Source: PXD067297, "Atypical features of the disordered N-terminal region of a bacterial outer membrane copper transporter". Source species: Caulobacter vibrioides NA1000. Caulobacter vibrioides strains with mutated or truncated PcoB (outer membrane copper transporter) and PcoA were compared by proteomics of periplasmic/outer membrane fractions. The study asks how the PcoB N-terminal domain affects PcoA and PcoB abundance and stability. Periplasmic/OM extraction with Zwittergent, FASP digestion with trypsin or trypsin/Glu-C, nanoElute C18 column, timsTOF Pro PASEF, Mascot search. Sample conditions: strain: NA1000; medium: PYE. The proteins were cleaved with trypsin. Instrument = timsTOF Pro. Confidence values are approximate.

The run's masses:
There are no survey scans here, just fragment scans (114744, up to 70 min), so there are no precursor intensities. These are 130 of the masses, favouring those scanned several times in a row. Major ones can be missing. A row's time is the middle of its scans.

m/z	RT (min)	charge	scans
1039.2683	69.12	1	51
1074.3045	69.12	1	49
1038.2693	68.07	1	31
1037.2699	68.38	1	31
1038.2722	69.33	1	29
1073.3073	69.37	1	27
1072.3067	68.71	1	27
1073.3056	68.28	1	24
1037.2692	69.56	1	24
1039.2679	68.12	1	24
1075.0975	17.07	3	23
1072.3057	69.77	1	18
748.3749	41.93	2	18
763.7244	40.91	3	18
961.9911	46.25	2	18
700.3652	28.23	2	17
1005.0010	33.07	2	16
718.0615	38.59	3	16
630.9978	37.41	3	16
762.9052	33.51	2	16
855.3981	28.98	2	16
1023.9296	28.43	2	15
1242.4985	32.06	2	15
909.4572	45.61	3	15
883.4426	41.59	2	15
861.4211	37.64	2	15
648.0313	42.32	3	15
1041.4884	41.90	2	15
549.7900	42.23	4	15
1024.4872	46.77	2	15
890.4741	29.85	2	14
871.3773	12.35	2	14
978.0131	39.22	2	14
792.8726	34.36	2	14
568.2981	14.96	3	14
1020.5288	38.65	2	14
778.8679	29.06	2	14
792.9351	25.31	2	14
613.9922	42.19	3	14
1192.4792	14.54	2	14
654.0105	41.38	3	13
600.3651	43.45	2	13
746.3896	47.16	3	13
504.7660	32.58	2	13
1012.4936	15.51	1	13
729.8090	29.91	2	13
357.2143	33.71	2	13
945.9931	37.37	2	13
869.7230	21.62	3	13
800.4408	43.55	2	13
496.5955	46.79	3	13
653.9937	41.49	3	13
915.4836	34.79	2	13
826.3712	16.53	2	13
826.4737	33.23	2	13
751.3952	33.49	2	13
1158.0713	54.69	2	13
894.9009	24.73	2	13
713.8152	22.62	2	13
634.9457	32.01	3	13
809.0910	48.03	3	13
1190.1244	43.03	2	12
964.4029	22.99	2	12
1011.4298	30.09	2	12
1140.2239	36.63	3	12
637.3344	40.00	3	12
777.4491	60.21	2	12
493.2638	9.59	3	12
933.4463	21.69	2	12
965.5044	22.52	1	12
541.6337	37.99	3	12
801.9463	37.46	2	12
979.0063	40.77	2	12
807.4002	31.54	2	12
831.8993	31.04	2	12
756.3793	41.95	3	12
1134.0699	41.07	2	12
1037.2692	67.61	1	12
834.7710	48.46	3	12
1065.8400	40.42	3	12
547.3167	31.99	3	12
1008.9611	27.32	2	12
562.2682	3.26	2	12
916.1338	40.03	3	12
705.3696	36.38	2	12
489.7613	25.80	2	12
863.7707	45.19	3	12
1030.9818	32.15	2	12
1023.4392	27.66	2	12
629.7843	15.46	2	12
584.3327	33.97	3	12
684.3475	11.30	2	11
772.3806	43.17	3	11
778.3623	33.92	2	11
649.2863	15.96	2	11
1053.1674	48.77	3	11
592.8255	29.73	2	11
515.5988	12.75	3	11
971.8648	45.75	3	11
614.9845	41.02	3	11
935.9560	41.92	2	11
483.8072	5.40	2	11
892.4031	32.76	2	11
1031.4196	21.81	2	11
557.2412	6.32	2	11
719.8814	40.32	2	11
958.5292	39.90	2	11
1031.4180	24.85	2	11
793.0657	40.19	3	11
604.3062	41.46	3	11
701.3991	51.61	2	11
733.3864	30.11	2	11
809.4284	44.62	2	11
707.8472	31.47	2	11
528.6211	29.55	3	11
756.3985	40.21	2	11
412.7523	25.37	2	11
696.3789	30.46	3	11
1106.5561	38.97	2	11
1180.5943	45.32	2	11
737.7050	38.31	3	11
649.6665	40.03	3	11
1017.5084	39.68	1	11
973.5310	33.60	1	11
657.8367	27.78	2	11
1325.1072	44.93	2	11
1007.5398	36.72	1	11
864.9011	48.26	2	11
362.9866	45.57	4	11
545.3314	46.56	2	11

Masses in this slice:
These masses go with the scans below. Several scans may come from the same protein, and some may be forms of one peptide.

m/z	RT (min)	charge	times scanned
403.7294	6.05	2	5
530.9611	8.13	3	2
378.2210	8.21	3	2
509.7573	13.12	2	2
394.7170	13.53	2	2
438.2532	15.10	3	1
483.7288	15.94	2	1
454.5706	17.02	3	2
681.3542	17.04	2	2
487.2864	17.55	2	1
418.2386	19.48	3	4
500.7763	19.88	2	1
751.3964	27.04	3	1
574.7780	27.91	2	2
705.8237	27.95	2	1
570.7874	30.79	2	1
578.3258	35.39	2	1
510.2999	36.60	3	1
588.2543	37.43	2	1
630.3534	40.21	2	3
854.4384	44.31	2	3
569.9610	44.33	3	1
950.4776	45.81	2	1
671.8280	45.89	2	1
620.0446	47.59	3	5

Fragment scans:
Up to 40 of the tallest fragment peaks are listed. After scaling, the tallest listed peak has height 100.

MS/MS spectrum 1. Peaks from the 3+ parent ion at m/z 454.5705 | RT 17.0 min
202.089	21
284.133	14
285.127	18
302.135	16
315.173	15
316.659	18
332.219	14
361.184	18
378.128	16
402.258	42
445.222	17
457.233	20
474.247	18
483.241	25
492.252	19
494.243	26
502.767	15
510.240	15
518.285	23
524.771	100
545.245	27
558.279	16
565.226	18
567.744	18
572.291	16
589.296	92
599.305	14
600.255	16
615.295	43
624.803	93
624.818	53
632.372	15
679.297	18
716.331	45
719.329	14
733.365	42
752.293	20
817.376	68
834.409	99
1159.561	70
Interpreted peaks: 302.14 is internal AET, 316.66 is y5(2+), 402.26 is y3, 474.25 is y8(2+), 524.77 is y9(2+), 589.30 is y10(2+), 615.30 is y5-NH3, 624.82 is y11(2+), 716.33 is y6-NH3, 733.37 is y6, 817.38 is y7-NH3, 834.41 is y7, 1159.56 is y10-H2O
Ranked matches:
- IAETLTTDDARR	0.99
Source protein: tRNA N6-adenosine threonylcarbamoyltransferase (tsaD, Q9ABZ9)

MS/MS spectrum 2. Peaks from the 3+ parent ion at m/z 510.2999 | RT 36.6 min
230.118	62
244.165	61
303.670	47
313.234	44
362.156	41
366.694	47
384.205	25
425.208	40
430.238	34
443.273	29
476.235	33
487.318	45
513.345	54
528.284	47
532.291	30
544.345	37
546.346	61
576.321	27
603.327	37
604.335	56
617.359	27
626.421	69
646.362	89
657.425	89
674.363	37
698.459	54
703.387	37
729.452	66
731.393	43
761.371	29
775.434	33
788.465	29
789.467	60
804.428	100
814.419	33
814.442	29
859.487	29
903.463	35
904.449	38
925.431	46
Interpreted peaks: 244.17 is y2, 513.35 is y5, 528.28 is b11-H2O(2+), 532.29 is b4, 603.33 is b5, 626.42 is y6, 674.36 is b6, 703.39 is a7, 731.39 is b7, 814.42 is b8-H2O, 903.46 is b9
Ranked matches:
- LRDFAAGTAIGIVPK	0.99
Source protein: TVP38/TMEM64 family membrane protein (CCNA_01607, A0A0H3C8D5)

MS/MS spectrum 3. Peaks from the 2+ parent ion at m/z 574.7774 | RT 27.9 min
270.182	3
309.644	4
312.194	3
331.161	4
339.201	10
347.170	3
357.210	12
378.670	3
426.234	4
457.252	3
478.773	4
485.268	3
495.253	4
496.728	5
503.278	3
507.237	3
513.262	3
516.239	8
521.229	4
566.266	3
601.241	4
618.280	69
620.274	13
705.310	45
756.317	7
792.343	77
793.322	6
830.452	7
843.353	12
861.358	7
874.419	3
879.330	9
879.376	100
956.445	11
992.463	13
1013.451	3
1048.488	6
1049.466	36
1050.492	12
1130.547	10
Interpreted peaks: 270.18 is b3, 339.20 is b4-H2O, 357.21 is b4, 426.23 is b5-H2O, 496.73 is y8(2+), 513.26 is b6-H2O, 516.24 is y9-H2O(2+), 521.23 is y3, 566.27 is precursor-NH3(2+), 618.28 is y4, 705.31 is y5, 792.34 is y6, 861.36 is y7-H2O, 879.38 is y7, 956.45 is b9-H2O, 992.46 is y8, 1049.47 is y9
Ranked matches:
- VGLSSSPC(cam)WR	0.99
Source protein: Lrp-family transcriptional regulator (CCNA_03281, A0A0H3CCW8)

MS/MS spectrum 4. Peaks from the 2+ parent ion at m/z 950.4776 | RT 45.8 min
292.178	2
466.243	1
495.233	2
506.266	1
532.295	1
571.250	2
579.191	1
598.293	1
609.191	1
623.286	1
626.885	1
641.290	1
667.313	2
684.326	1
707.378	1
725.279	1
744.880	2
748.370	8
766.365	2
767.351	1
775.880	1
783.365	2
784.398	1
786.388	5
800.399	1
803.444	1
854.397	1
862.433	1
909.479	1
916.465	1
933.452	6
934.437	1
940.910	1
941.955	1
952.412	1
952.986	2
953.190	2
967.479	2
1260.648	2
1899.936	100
Interpreted peaks: 466.24 is y4, 623.29 is b5-H2O, 641.29 is b5, 748.37 is y7, 783.37 is b7, 800.40 is y16-NH3(2+), 854.40 is b8, 933.45 is y9, 941.96 is precursor-NH3(2+), 967.48 is b9, 1899.94 is precursor
Ranked matches:
- WPLDEAAALANPANAYGR	0.90
Source protein: tRNA N6-adenosine threonylcarbamoyltransferase (tsaD, Q9ABZ9)

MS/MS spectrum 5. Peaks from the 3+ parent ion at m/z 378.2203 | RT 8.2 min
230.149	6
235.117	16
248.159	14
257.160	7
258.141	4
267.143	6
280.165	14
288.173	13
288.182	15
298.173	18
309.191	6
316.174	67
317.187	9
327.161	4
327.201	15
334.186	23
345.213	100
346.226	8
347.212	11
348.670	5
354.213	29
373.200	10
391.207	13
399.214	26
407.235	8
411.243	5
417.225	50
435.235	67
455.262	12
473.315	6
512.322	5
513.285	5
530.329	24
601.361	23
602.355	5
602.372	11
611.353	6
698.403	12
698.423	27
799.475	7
Interpreted peaks: 230.15 is y2-H2O, 235.12 is b2, 248.16 is y2, 257.16 is y5-NH3(2+), 280.17 is internal PVT-H2O, 298.17 is internal PVT, 316.17 is b3-H2O, 327.20 is y3-H2O, 334.19 is b3, 345.21 is y3, 354.21 is internal PAGK, 417.23 is b4-H2O, 435.24 is b4, 473.32 is y4, 512.32 is y5-H2O, 530.33 is y5, 601.36 is y6, 698.42 is y7, 799.48 is y8
Ranked matches:
- HPVTPAGKPTK	0.99
Source protein: Large ribosomal subunit protein uL2 (rplB, B8H4D7)

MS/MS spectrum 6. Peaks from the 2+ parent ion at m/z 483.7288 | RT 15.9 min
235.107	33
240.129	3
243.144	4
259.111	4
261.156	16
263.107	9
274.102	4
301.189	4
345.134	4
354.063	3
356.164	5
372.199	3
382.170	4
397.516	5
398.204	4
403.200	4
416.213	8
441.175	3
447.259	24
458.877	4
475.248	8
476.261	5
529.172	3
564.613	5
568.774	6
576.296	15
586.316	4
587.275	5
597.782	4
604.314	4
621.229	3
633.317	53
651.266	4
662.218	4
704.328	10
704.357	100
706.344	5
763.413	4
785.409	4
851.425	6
Interpreted peaks: 235.11 is a2, 243.14 is y2-H2O, 261.16 is y2, 263.11 is b2, 274.10 is internal GES, 447.26 is y4, 576.30 is y5, 633.32 is y6, 704.36 is y7, 851.43 is y8
Ranked matches:
- DFAGESVNK	0.99
Source protein: TVP38/TMEM64 family membrane protein (CCNA_01607, A0A0H3C8D5)

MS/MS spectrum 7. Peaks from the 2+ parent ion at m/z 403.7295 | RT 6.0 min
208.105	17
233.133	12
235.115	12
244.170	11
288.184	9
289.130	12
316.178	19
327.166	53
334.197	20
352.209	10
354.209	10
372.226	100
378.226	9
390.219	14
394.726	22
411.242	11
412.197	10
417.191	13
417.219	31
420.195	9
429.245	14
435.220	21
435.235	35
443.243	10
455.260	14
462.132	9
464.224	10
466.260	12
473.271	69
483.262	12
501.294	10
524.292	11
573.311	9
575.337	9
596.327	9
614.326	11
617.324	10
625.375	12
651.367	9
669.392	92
Against scan 5, this peptide measures about 326.19 Da lighter. Shared peaks include that scan's b4. Shifted by that mass: that scan's y7 to 372.23 (y4 here), y8 to 473.27 (y5 here).
Interpreted peaks: 316.18 is b3-H2O, 327.17 is internal TPAG, 372.23 is y4, 394.73 is precursor-H2O(2+), 417.22 is b4-H2O, 435.24 is b4, 455.26 is y5-H2O, 473.27 is y5, 669.39 is y7
Ranked matches:
- HPVTPAGK	0.98
Source protein: Large ribosomal subunit protein uL2 (rplB, B8H4D7)

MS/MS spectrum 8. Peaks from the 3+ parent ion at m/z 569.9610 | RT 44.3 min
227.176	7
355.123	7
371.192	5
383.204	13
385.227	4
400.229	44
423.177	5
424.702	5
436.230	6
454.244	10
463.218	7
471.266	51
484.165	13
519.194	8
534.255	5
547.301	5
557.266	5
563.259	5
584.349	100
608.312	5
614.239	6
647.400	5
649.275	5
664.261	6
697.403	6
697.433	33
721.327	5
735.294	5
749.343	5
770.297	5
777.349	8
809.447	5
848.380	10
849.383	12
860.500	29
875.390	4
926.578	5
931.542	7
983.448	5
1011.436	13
Interpreted peaks: 227.18 is internal IL, 371.19 is internal GELA, 383.20 is y3-NH3, 400.23 is y3, 454.24 is y4-NH3, 471.27 is y4, 584.35 is y5, 664.26 is b6, 697.43 is y6, 749.34 is a7, 777.35 is b7, 848.38 is b8, 860.50 is y7, 931.54 is y8, 983.45 is a9, 1011.44 is b9
Ranked matches:
- YQADGELAYILAPQR	0.99
Source protein: Large ribosomal subunit protein uL2 (rplB, B8H4D7)

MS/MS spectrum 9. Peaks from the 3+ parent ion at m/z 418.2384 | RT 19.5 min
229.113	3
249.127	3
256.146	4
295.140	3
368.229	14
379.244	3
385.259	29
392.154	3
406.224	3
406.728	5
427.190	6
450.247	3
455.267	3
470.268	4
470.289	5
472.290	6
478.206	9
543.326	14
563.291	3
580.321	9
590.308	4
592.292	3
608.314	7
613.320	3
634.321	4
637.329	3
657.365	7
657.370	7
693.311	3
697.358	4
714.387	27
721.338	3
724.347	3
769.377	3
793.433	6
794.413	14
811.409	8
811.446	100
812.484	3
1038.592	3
Interpreted peaks: 368.23 is y3-NH3, 385.26 is y3, 406.22 is y8(2+), 455.27 is y4-NH3, 470.27 is y9(2+), 472.29 is y4, 543.33 is y5, 657.37 is y6, 697.36 is y7-NH3, 714.39 is y7, 793.43 is y8-H2O, 794.41 is y8-NH3, 811.45 is y8, 1038.59 is y10
Ranked matches:
- VDVKPGNASPLR	0.99
Source protein: Large ribosomal subunit protein uL2 (rplB, B8H4D7)

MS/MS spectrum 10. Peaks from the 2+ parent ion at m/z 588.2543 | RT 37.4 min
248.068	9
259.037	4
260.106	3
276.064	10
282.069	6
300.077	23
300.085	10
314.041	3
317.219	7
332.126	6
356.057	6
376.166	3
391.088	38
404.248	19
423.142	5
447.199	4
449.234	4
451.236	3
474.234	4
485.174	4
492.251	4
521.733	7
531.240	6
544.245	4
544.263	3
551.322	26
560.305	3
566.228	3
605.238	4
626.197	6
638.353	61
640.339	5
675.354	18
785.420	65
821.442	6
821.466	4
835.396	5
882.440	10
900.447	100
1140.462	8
Interpreted peaks: 248.07 is a2, 276.06 is b2, 317.22 is y3, 391.09 is b3, 404.25 is y4, 521.73 is y9-H2O(2+), 551.32 is y5, 638.35 is y6, 785.42 is y7, 882.44 is y8-H2O, 900.45 is y8
Ranked matches:
- DC(cam)DFSFSGLK	0.99
Source protein: tRNA N6-adenosine threonylcarbamoyltransferase (tsaD, Q9ABZ9)

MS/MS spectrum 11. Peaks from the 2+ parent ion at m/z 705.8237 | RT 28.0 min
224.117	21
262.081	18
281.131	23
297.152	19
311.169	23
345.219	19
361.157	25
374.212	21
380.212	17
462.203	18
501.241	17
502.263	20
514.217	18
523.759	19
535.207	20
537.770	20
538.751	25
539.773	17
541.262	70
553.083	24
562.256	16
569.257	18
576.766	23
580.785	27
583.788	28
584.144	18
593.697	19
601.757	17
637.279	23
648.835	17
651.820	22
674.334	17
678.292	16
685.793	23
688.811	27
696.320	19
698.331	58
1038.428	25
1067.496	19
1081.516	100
Interpreted peaks: 462.20 is y9(2+), 1038.43 is y10
Ranked matches:
- GTTIDDAAGEAFDK	0.60
Source protein: tRNA N6-adenosine threonylcarbamoyltransferase (tsaD, Q9ABZ9), if the peptide is right

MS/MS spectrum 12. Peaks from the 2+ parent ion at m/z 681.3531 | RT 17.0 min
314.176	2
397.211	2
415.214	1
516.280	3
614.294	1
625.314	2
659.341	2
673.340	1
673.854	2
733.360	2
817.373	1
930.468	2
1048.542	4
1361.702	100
Interpreted peaks: 314.18 is b3, 397.21 is b4-H2O, 415.21 is b4, 614.29 is y5-H2O, 733.36 is y6, 817.37 is y7-NH3, 930.47 is y8-NH3, 1048.54 is y9, 1361.70 is precursor
Ranked matches:
- IAETLTTDDARR	0.90
Source protein: tRNA N6-adenosine threonylcarbamoyltransferase (tsaD, Q9ABZ9)

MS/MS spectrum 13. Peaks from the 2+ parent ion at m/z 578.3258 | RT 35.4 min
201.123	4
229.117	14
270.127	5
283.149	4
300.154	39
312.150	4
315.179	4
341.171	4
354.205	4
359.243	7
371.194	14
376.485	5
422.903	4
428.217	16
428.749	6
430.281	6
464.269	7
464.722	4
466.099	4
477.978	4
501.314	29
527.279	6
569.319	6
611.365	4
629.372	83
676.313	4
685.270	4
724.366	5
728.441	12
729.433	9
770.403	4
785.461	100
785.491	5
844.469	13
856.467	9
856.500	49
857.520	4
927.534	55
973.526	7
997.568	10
Interpreted peaks: 201.12 is a2, 229.12 is b2, 300.15 is b3, 359.24 is y3, 371.19 is b4, 428.22 is b5, 428.75 is y9(2+), 430.28 is y4, 464.27 is y10(2+), 501.31 is y5, 527.28 is b6, 569.32 is precursor-H2O(2+), 629.37 is y6, 728.44 is y7, 785.46 is y8, 856.50 is y9, 927.53 is y10
Ranked matches:
- DLAAGVQAAIAR	0.99
Source protein: tRNA N6-adenosine threonylcarbamoyltransferase (tsaD, Q9ABZ9)

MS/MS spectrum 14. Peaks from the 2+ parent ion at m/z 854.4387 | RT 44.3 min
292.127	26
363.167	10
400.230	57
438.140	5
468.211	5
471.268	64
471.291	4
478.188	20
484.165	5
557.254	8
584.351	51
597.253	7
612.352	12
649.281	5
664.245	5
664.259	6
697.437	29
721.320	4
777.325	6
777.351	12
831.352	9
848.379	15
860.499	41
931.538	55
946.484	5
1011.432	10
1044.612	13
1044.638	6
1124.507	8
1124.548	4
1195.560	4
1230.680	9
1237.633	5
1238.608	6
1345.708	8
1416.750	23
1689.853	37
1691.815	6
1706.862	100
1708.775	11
The same neutral mass as scan 8, in a different charge state and at about the same time. The peaks in common include scan 8's b8, b9, y3, y4, y5, y6, y7 and y8.
Interpreted peaks: 292.13 is b2, 363.17 is b3, 400.23 is y3, 471.27 is y4, 478.19 is b4, 584.35 is y5, 664.26 is b6, 697.44 is y6, 777.35 is b7, 831.35 is b8-NH3, 848.38 is b8, 860.50 is y7, 931.54 is y8, 1011.43 is b9, 1044.61 is y9, 1230.68 is y11, 1345.71 is y12, 1416.75 is y13
Ranked matches:
- YQADGELAYILAPQR	0.99
Source protein: Large ribosomal subunit protein uL2 (rplB, B8H4D7)

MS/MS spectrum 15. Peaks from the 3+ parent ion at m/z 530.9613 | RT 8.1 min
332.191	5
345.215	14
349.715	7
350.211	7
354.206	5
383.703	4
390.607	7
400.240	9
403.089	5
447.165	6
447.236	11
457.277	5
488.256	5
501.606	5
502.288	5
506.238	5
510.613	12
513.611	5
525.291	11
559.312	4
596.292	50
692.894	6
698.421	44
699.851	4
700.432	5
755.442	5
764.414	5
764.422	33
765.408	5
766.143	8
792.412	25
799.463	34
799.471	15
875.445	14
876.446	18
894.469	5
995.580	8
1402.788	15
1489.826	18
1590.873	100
Against scan 5, this peptide measures about 458.22 Da heavier. The peaks in common include that scan's y3, y7 and y8. Shifted by that mass: scan 5's b3 to 792.41 (b8 here).
Interpreted peaks: 345.22 is y3, 349.72 is y7(2+), 400.24 is y8(2+), 447.24 is b9(2+), 525.29 is precursor-NH3(3+), 596.29 is b6, 692.89 is y14-H2O(2+), 698.42 is y7, 764.41 is a8, 792.41 is b8, 799.47 is y8, 875.45 is b9-H2O, 876.45 is b9-NH3, 995.58 is y10, 1402.79 is y14, 1489.83 is y15, 1590.87 is precursor
Ranked matches:
- TSGGRHPVTPAGKPTK	0.90
Source protein: Large ribosomal subunit protein uL2 (rplB, B8H4D7)

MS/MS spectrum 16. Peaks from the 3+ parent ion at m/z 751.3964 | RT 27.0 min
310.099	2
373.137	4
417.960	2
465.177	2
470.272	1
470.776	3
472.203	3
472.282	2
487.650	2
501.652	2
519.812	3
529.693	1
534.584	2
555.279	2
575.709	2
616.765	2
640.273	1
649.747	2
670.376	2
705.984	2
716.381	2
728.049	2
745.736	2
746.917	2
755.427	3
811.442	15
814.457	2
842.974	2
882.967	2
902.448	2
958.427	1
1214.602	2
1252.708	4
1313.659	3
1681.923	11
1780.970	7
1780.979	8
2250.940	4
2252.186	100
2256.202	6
Against scan 9, this peptide measures about 999.47 Da heavier. The peaks in common include that scan's y4, y8 and y9(2+).
Interpreted peaks: 373.14 is b4, 470.27 is y9(2+), 472.20 is b5, 472.28 is y4, 519.81 is y10(2+), 670.38 is y19(3+), 745.74 is precursor-NH3(3+), 746.92 is y14-NH3(2+), 755.43 is y14(2+), 811.44 is y8, 1214.60 is b12, 1252.71 is y12, 1313.66 is b13, 1681.92 is y16, 1780.98 is y17, 2252.19 is precursor
Ranked matches:
- AGDEVVTAEKVDVKPGNASPLR	0.90
Source protein: Large ribosomal subunit protein uL2 (rplB, B8H4D7)

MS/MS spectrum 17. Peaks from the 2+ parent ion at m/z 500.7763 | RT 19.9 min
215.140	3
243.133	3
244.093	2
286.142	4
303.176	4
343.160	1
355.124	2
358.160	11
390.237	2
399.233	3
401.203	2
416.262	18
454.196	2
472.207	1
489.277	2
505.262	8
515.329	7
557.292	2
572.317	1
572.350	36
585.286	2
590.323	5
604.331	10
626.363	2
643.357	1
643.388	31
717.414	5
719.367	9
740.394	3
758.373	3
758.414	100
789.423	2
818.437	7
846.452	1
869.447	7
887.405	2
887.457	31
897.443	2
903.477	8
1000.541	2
Interpreted peaks: 215.14 is a2, 243.13 is b2, 244.09 is internal DAG, 303.18 is y2, 343.16 is internal DAGV, 358.16 is b3, 399.23 is y3-NH3, 416.26 is y3, 515.33 is y4, 557.29 is a6, 572.35 is y5, 585.29 is b6, 626.36 is y6-NH3, 643.39 is y6, 758.41 is y7, 869.45 is y8-H2O, 887.46 is y8, 1000.54 is precursor
Ranked matches:
- LEDAGVIQR	0.99
Source protein: Lrp-family transcriptional regulator (CCNA_03281, A0A0H3CCW8)

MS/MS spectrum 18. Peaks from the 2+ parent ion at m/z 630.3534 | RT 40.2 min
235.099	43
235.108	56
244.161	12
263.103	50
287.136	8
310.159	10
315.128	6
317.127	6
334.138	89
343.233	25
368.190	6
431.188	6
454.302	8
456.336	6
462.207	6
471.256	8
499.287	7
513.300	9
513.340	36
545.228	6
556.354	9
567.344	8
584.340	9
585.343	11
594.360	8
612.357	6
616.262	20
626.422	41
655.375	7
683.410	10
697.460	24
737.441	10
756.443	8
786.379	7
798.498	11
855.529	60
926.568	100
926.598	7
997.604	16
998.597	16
Relative to scan 2, the neutral mass is about 269.19 Da lighter. The peaks in common include scan 2's y5 and y6. Moved by the same mass: that scan's b4 to 263.10 (b2 here), b5 to 334.14 (b3 here).
Interpreted peaks: 235.11 is a2, 263.10 is b2, 334.14 is b3, 343.23 is y3, 513.34 is y5, 545.23 is b6-H2O, 626.42 is y6, 697.46 is y7, 786.38 is b9-H2O, 798.50 is y8, 855.53 is y9, 926.57 is y10, 997.60 is y11
Ranked matches:
- DFAAGTAIGIVPK	0.99
Source protein: TVP38/TMEM64 family membrane protein (CCNA_01607, A0A0H3C8D5)

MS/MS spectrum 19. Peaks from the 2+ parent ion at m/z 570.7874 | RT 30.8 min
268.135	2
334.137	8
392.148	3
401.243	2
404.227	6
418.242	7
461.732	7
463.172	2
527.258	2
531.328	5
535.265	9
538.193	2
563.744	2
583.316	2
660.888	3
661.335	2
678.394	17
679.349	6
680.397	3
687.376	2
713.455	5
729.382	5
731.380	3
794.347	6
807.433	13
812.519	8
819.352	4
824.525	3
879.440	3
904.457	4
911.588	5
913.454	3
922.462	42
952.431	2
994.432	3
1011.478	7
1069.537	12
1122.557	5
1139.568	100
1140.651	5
Interpreted peaks: 334.14 is b3, 392.15 is internal FDE, 404.23 is y6(2+), 418.24 is y3, 461.73 is y7(2+), 531.33 is y4, 535.27 is y8(2+), 678.39 is y5, 807.43 is y6, 879.44 is b7, 904.46 is y7-H2O, 922.46 is y7, 1069.54 is y8
Ranked matches:
- AFDEFLRDK	0.99
Source protein: Lrp-family transcriptional regulator (CCNA_03281, A0A0H3CCW8)

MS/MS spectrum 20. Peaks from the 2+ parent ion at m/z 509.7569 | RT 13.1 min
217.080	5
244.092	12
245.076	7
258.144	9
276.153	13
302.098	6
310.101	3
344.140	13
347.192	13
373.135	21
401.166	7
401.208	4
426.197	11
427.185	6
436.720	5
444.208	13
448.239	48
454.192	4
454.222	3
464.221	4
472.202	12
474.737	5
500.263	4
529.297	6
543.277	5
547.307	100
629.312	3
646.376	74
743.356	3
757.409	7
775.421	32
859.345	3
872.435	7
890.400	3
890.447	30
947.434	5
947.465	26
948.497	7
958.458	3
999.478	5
Compared with scan 16, the neutral mass is about 1233.67 Da lighter. The peaks in common include scan 16's b4 and b5. Shifted by that mass: scan 16's y17 to 547.31 (y5 here).
Interpreted peaks: 217.08 is internal DE-CO, 244.09 is b3, 245.08 is internal DE, 258.14 is y2-H2O, 276.15 is y2, 302.10 is internal GDE, 347.19 is y3, 373.14 is b4, 401.17 is internal GDEV, 436.72 is y8-H2O(2+), 444.21 is a5, 448.24 is y4, 454.19 is b5-H2O, 472.20 is b5, 529.30 is y5-H2O, 547.31 is y5, 646.38 is y6, 743.36 is b8, 757.41 is y7-H2O, 775.42 is y7, 872.44 is y8-H2O, 890.45 is y8, 947.47 is y9
Ranked matches:
- AGDEVVTAEK	0.99
Source protein: Large ribosomal subunit protein uL2 (rplB, B8H4D7)

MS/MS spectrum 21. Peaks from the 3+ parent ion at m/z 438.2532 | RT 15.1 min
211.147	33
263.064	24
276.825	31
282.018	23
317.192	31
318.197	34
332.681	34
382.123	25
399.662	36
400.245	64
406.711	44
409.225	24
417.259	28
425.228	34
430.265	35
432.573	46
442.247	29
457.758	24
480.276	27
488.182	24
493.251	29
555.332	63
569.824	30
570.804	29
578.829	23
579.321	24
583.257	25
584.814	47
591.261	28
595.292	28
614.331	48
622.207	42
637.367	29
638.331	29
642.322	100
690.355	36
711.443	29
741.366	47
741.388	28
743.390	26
Interpreted peaks: 400.25 is y7(2+), 432.57 is precursor-NH3(3+), 442.25 is y3-NH3, 457.76 is y8(2+), 555.33 is y4-NH3, 569.82 is b10(2+), 578.83 is y10(2+), 642.32 is b6, 741.39 is b7
Ranked matches:
- RLEDAGVIQRR	0.99
Source protein: Lrp-family transcriptional regulator (CCNA_03281, A0A0H3CCW8)

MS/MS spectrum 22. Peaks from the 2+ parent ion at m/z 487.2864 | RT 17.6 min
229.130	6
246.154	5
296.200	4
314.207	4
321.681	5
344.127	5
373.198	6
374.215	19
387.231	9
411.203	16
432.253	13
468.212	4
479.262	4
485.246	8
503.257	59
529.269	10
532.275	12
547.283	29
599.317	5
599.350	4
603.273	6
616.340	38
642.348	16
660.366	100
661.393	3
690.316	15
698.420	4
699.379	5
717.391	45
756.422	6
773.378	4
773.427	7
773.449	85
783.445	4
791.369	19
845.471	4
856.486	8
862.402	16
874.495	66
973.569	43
Interpreted peaks: 296.20 is b3-H2O, 314.21 is b3, 321.68 is y5-H2O(2+), 387.23 is y6(2+), 432.25 is y3, 529.27 is y4-H2O, 547.28 is y4, 642.35 is y5-H2O, 660.37 is y5, 698.42 is b6, 756.42 is y6-NH3, 773.45 is y6, 856.49 is y7-H2O, 874.50 is y7, 973.57 is precursor
Ranked matches:
- VTILDREK	0.99
Source protein: Lrp-family transcriptional regulator (CCNA_03281, A0A0H3CCW8)

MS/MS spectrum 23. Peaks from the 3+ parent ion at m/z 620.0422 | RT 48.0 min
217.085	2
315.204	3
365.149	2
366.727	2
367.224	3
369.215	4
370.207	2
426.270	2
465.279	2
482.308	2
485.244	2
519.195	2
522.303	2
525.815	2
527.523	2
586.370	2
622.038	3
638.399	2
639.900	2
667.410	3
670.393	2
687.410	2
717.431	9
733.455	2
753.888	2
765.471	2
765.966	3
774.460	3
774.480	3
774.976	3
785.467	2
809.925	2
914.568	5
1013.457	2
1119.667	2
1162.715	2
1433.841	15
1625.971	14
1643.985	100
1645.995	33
Interpreted peaks: 315.20 is y3, 369.22 is internal PIGT, 426.27 is y4-NH3, 522.30 is b10-NH3(2+), 638.40 is y11(2+), 667.41 is y6-H2O, 717.43 is y13(2+), 765.47 is y14-NH3(2+), 765.97 is y14-NH3(2+) isotope, 1162.72 is y10, 1433.84 is y13, 1625.97 is y15-H2O, 1643.99 is y15
Ranked matches:
- TLPIGTIIHNIELKPAK	0.90
Source protein: Large ribosomal subunit protein uL2 (rplB, B8H4D7)

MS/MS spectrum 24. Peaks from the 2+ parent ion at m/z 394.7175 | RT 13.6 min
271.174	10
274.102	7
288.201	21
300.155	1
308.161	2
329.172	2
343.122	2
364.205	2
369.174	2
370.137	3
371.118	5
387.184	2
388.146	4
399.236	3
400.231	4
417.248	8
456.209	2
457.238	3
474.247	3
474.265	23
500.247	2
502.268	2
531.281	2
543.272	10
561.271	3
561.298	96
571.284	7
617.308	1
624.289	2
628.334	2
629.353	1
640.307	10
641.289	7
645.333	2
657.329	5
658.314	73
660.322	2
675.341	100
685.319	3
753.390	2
Interpreted peaks: 271.17 is y2-NH3, 274.10 is internal SGE, 288.20 is y2, 300.16 is internal GEL, 329.17 is y6-H2O(2+), 387.18 is internal SGEL, 388.15 is internal NSGE, 399.24 is y3-H2O, 417.25 is y3, 457.24 is y4-NH3, 474.27 is y4, 561.30 is y5, 657.33 is y6-H2O, 658.31 is y6-NH3, 675.34 is y6
Ranked matches:
- LNSGELR	0.99
Source protein: Large ribosomal subunit protein uL2 (rplB, B8H4D7)

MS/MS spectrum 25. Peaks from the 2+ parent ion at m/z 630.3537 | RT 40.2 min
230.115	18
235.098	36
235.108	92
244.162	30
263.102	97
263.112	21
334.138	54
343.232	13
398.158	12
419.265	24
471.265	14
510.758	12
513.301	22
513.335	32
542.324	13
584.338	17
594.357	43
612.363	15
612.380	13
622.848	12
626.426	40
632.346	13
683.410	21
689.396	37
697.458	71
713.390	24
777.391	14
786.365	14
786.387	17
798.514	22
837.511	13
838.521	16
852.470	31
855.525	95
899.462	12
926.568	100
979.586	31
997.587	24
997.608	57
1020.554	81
The same precursor as scan 18 and at about the same time. The peaks in common include that scan's y3, y5, y6, y7, y8, y9, y10 and y11.
Interpreted peaks: 230.12 is internal AGT, 235.11 is a2, 244.16 is y2, 263.10 is b2, 334.14 is b3, 343.23 is y3, 419.27 is y9-H2O(2+), 513.34 is y5, 626.43 is y6, 697.46 is y7, 786.39 is b9-H2O, 798.51 is y8, 837.51 is y9-H2O, 855.53 is y9, 899.46 is b10-H2O, 926.57 is y10, 979.59 is y11-H2O, 997.61 is y11
Ranked matches:
- DFAAGTAIGIVPK	0.99
Source protein: TVP38/TMEM64 family membrane protein (CCNA_01607, A0A0H3C8D5)

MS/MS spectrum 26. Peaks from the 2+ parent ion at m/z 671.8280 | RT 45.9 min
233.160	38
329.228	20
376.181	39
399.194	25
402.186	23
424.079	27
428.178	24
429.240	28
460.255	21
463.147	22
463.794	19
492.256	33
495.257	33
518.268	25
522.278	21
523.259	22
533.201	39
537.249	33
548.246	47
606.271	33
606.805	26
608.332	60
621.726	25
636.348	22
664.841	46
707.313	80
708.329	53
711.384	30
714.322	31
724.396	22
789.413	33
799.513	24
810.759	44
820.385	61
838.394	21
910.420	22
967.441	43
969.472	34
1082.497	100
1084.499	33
Interpreted peaks: 376.18 is b3, 402.19 is y7-NH3(2+), 523.26 is b4, 606.27 is y5, 636.35 is b5, 707.31 is y6, 820.39 is y7, 1082.50 is y9
Ranked matches:
- FIDFITNMDAR	0.99
Source protein: TVP38/TMEM64 family membrane protein (CCNA_01607, A0A0H3C8D5)

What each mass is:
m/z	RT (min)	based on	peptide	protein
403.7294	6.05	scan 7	HPVTPAGK	rplB
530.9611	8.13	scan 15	TSGGRHPVTPAGKPTK	rplB
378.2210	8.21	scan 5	HPVTPAGKPTK	rplB
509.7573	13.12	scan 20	AGDEVVTAEK	rplB
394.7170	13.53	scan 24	LNSGELR	rplB
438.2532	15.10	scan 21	RLEDAGVIQRR	Lrp-family transcriptional regulator (A0A0H3CCW8)
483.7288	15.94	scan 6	DFAGESVNK	TVP38/TMEM64 family membrane protein (A0A0H3C8D5)
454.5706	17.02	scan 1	IAETLTTDDARR	tsaD
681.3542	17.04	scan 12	IAETLTTDDARR	tsaD
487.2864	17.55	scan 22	VTILDREK	Lrp-family transcriptional regulator (A0A0H3CCW8)
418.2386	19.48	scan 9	VDVKPGNASPLR	rplB
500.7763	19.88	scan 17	LEDAGVIQR	Lrp-family transcriptional regulator (A0A0H3CCW8)
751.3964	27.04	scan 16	AGDEVVTAEKVDVKPGNASPLR	rplB
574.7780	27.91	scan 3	VGLSSSPC(cam)WR	Lrp-family transcriptional regulator (A0A0H3CCW8)
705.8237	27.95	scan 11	GTTIDDAAGEAFDK (uncertain)	tsaD, if the peptide is right
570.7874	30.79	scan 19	AFDEFLRDK	Lrp-family transcriptional regulator (A0A0H3CCW8)
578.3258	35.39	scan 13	DLAAGVQAAIAR	tsaD
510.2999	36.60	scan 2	LRDFAAGTAIGIVPK	TVP38/TMEM64 family membrane protein (A0A0H3C8D5)
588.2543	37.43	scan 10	DC(cam)DFSFSGLK	tsaD
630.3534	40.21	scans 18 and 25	DFAAGTAIGIVPK	TVP38/TMEM64 family membrane protein (A0A0H3C8D5)
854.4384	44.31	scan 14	YQADGELAYILAPQR	rplB
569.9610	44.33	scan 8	YQADGELAYILAPQR	rplB
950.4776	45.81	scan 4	WPLDEAAALANPANAYGR	tsaD
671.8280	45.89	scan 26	FIDFITNMDAR	TVP38/TMEM64 family membrane protein (A0A0H3C8D5)
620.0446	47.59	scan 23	TLPIGTIIHNIELKPAK	rplB

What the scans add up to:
- Scans 1, 4, 10, 12 and 13: 4 peptides of tRNA N6-adenosine threonylcarbamoyltransferase (tsaD, Q9ABZ9). These scans cover residues 217-226, 232-255 and 345-362 of its 367 residues. Scan 11 may belong here too.
- Scans 2, 6, 18, 25 and 26: 4 peptides of TVP38/TMEM64 family membrane protein (CCNA_01607, A0A0H3C8D5). These scans cover residues 5-15, 124-132 and 170-184 of its 239 residues.
- Scans 3, 17, 19, 21 and 22: 5 peptides of Lrp-family transcriptional regulator (CCNA_03281, A0A0H3CCW8). These scans cover residues 31-40, 44-62 and 119-127 of its 165 residues.
- Scans 5, 7, 8, 9, 14, 15, 16, 20, 23 and 24: 9 peptides of Large ribosomal subunit protein uL2 (rplB, B8H4D7). These scans cover residues 95-109, 112-150, 176-182 and 239-254 of its 279 residues.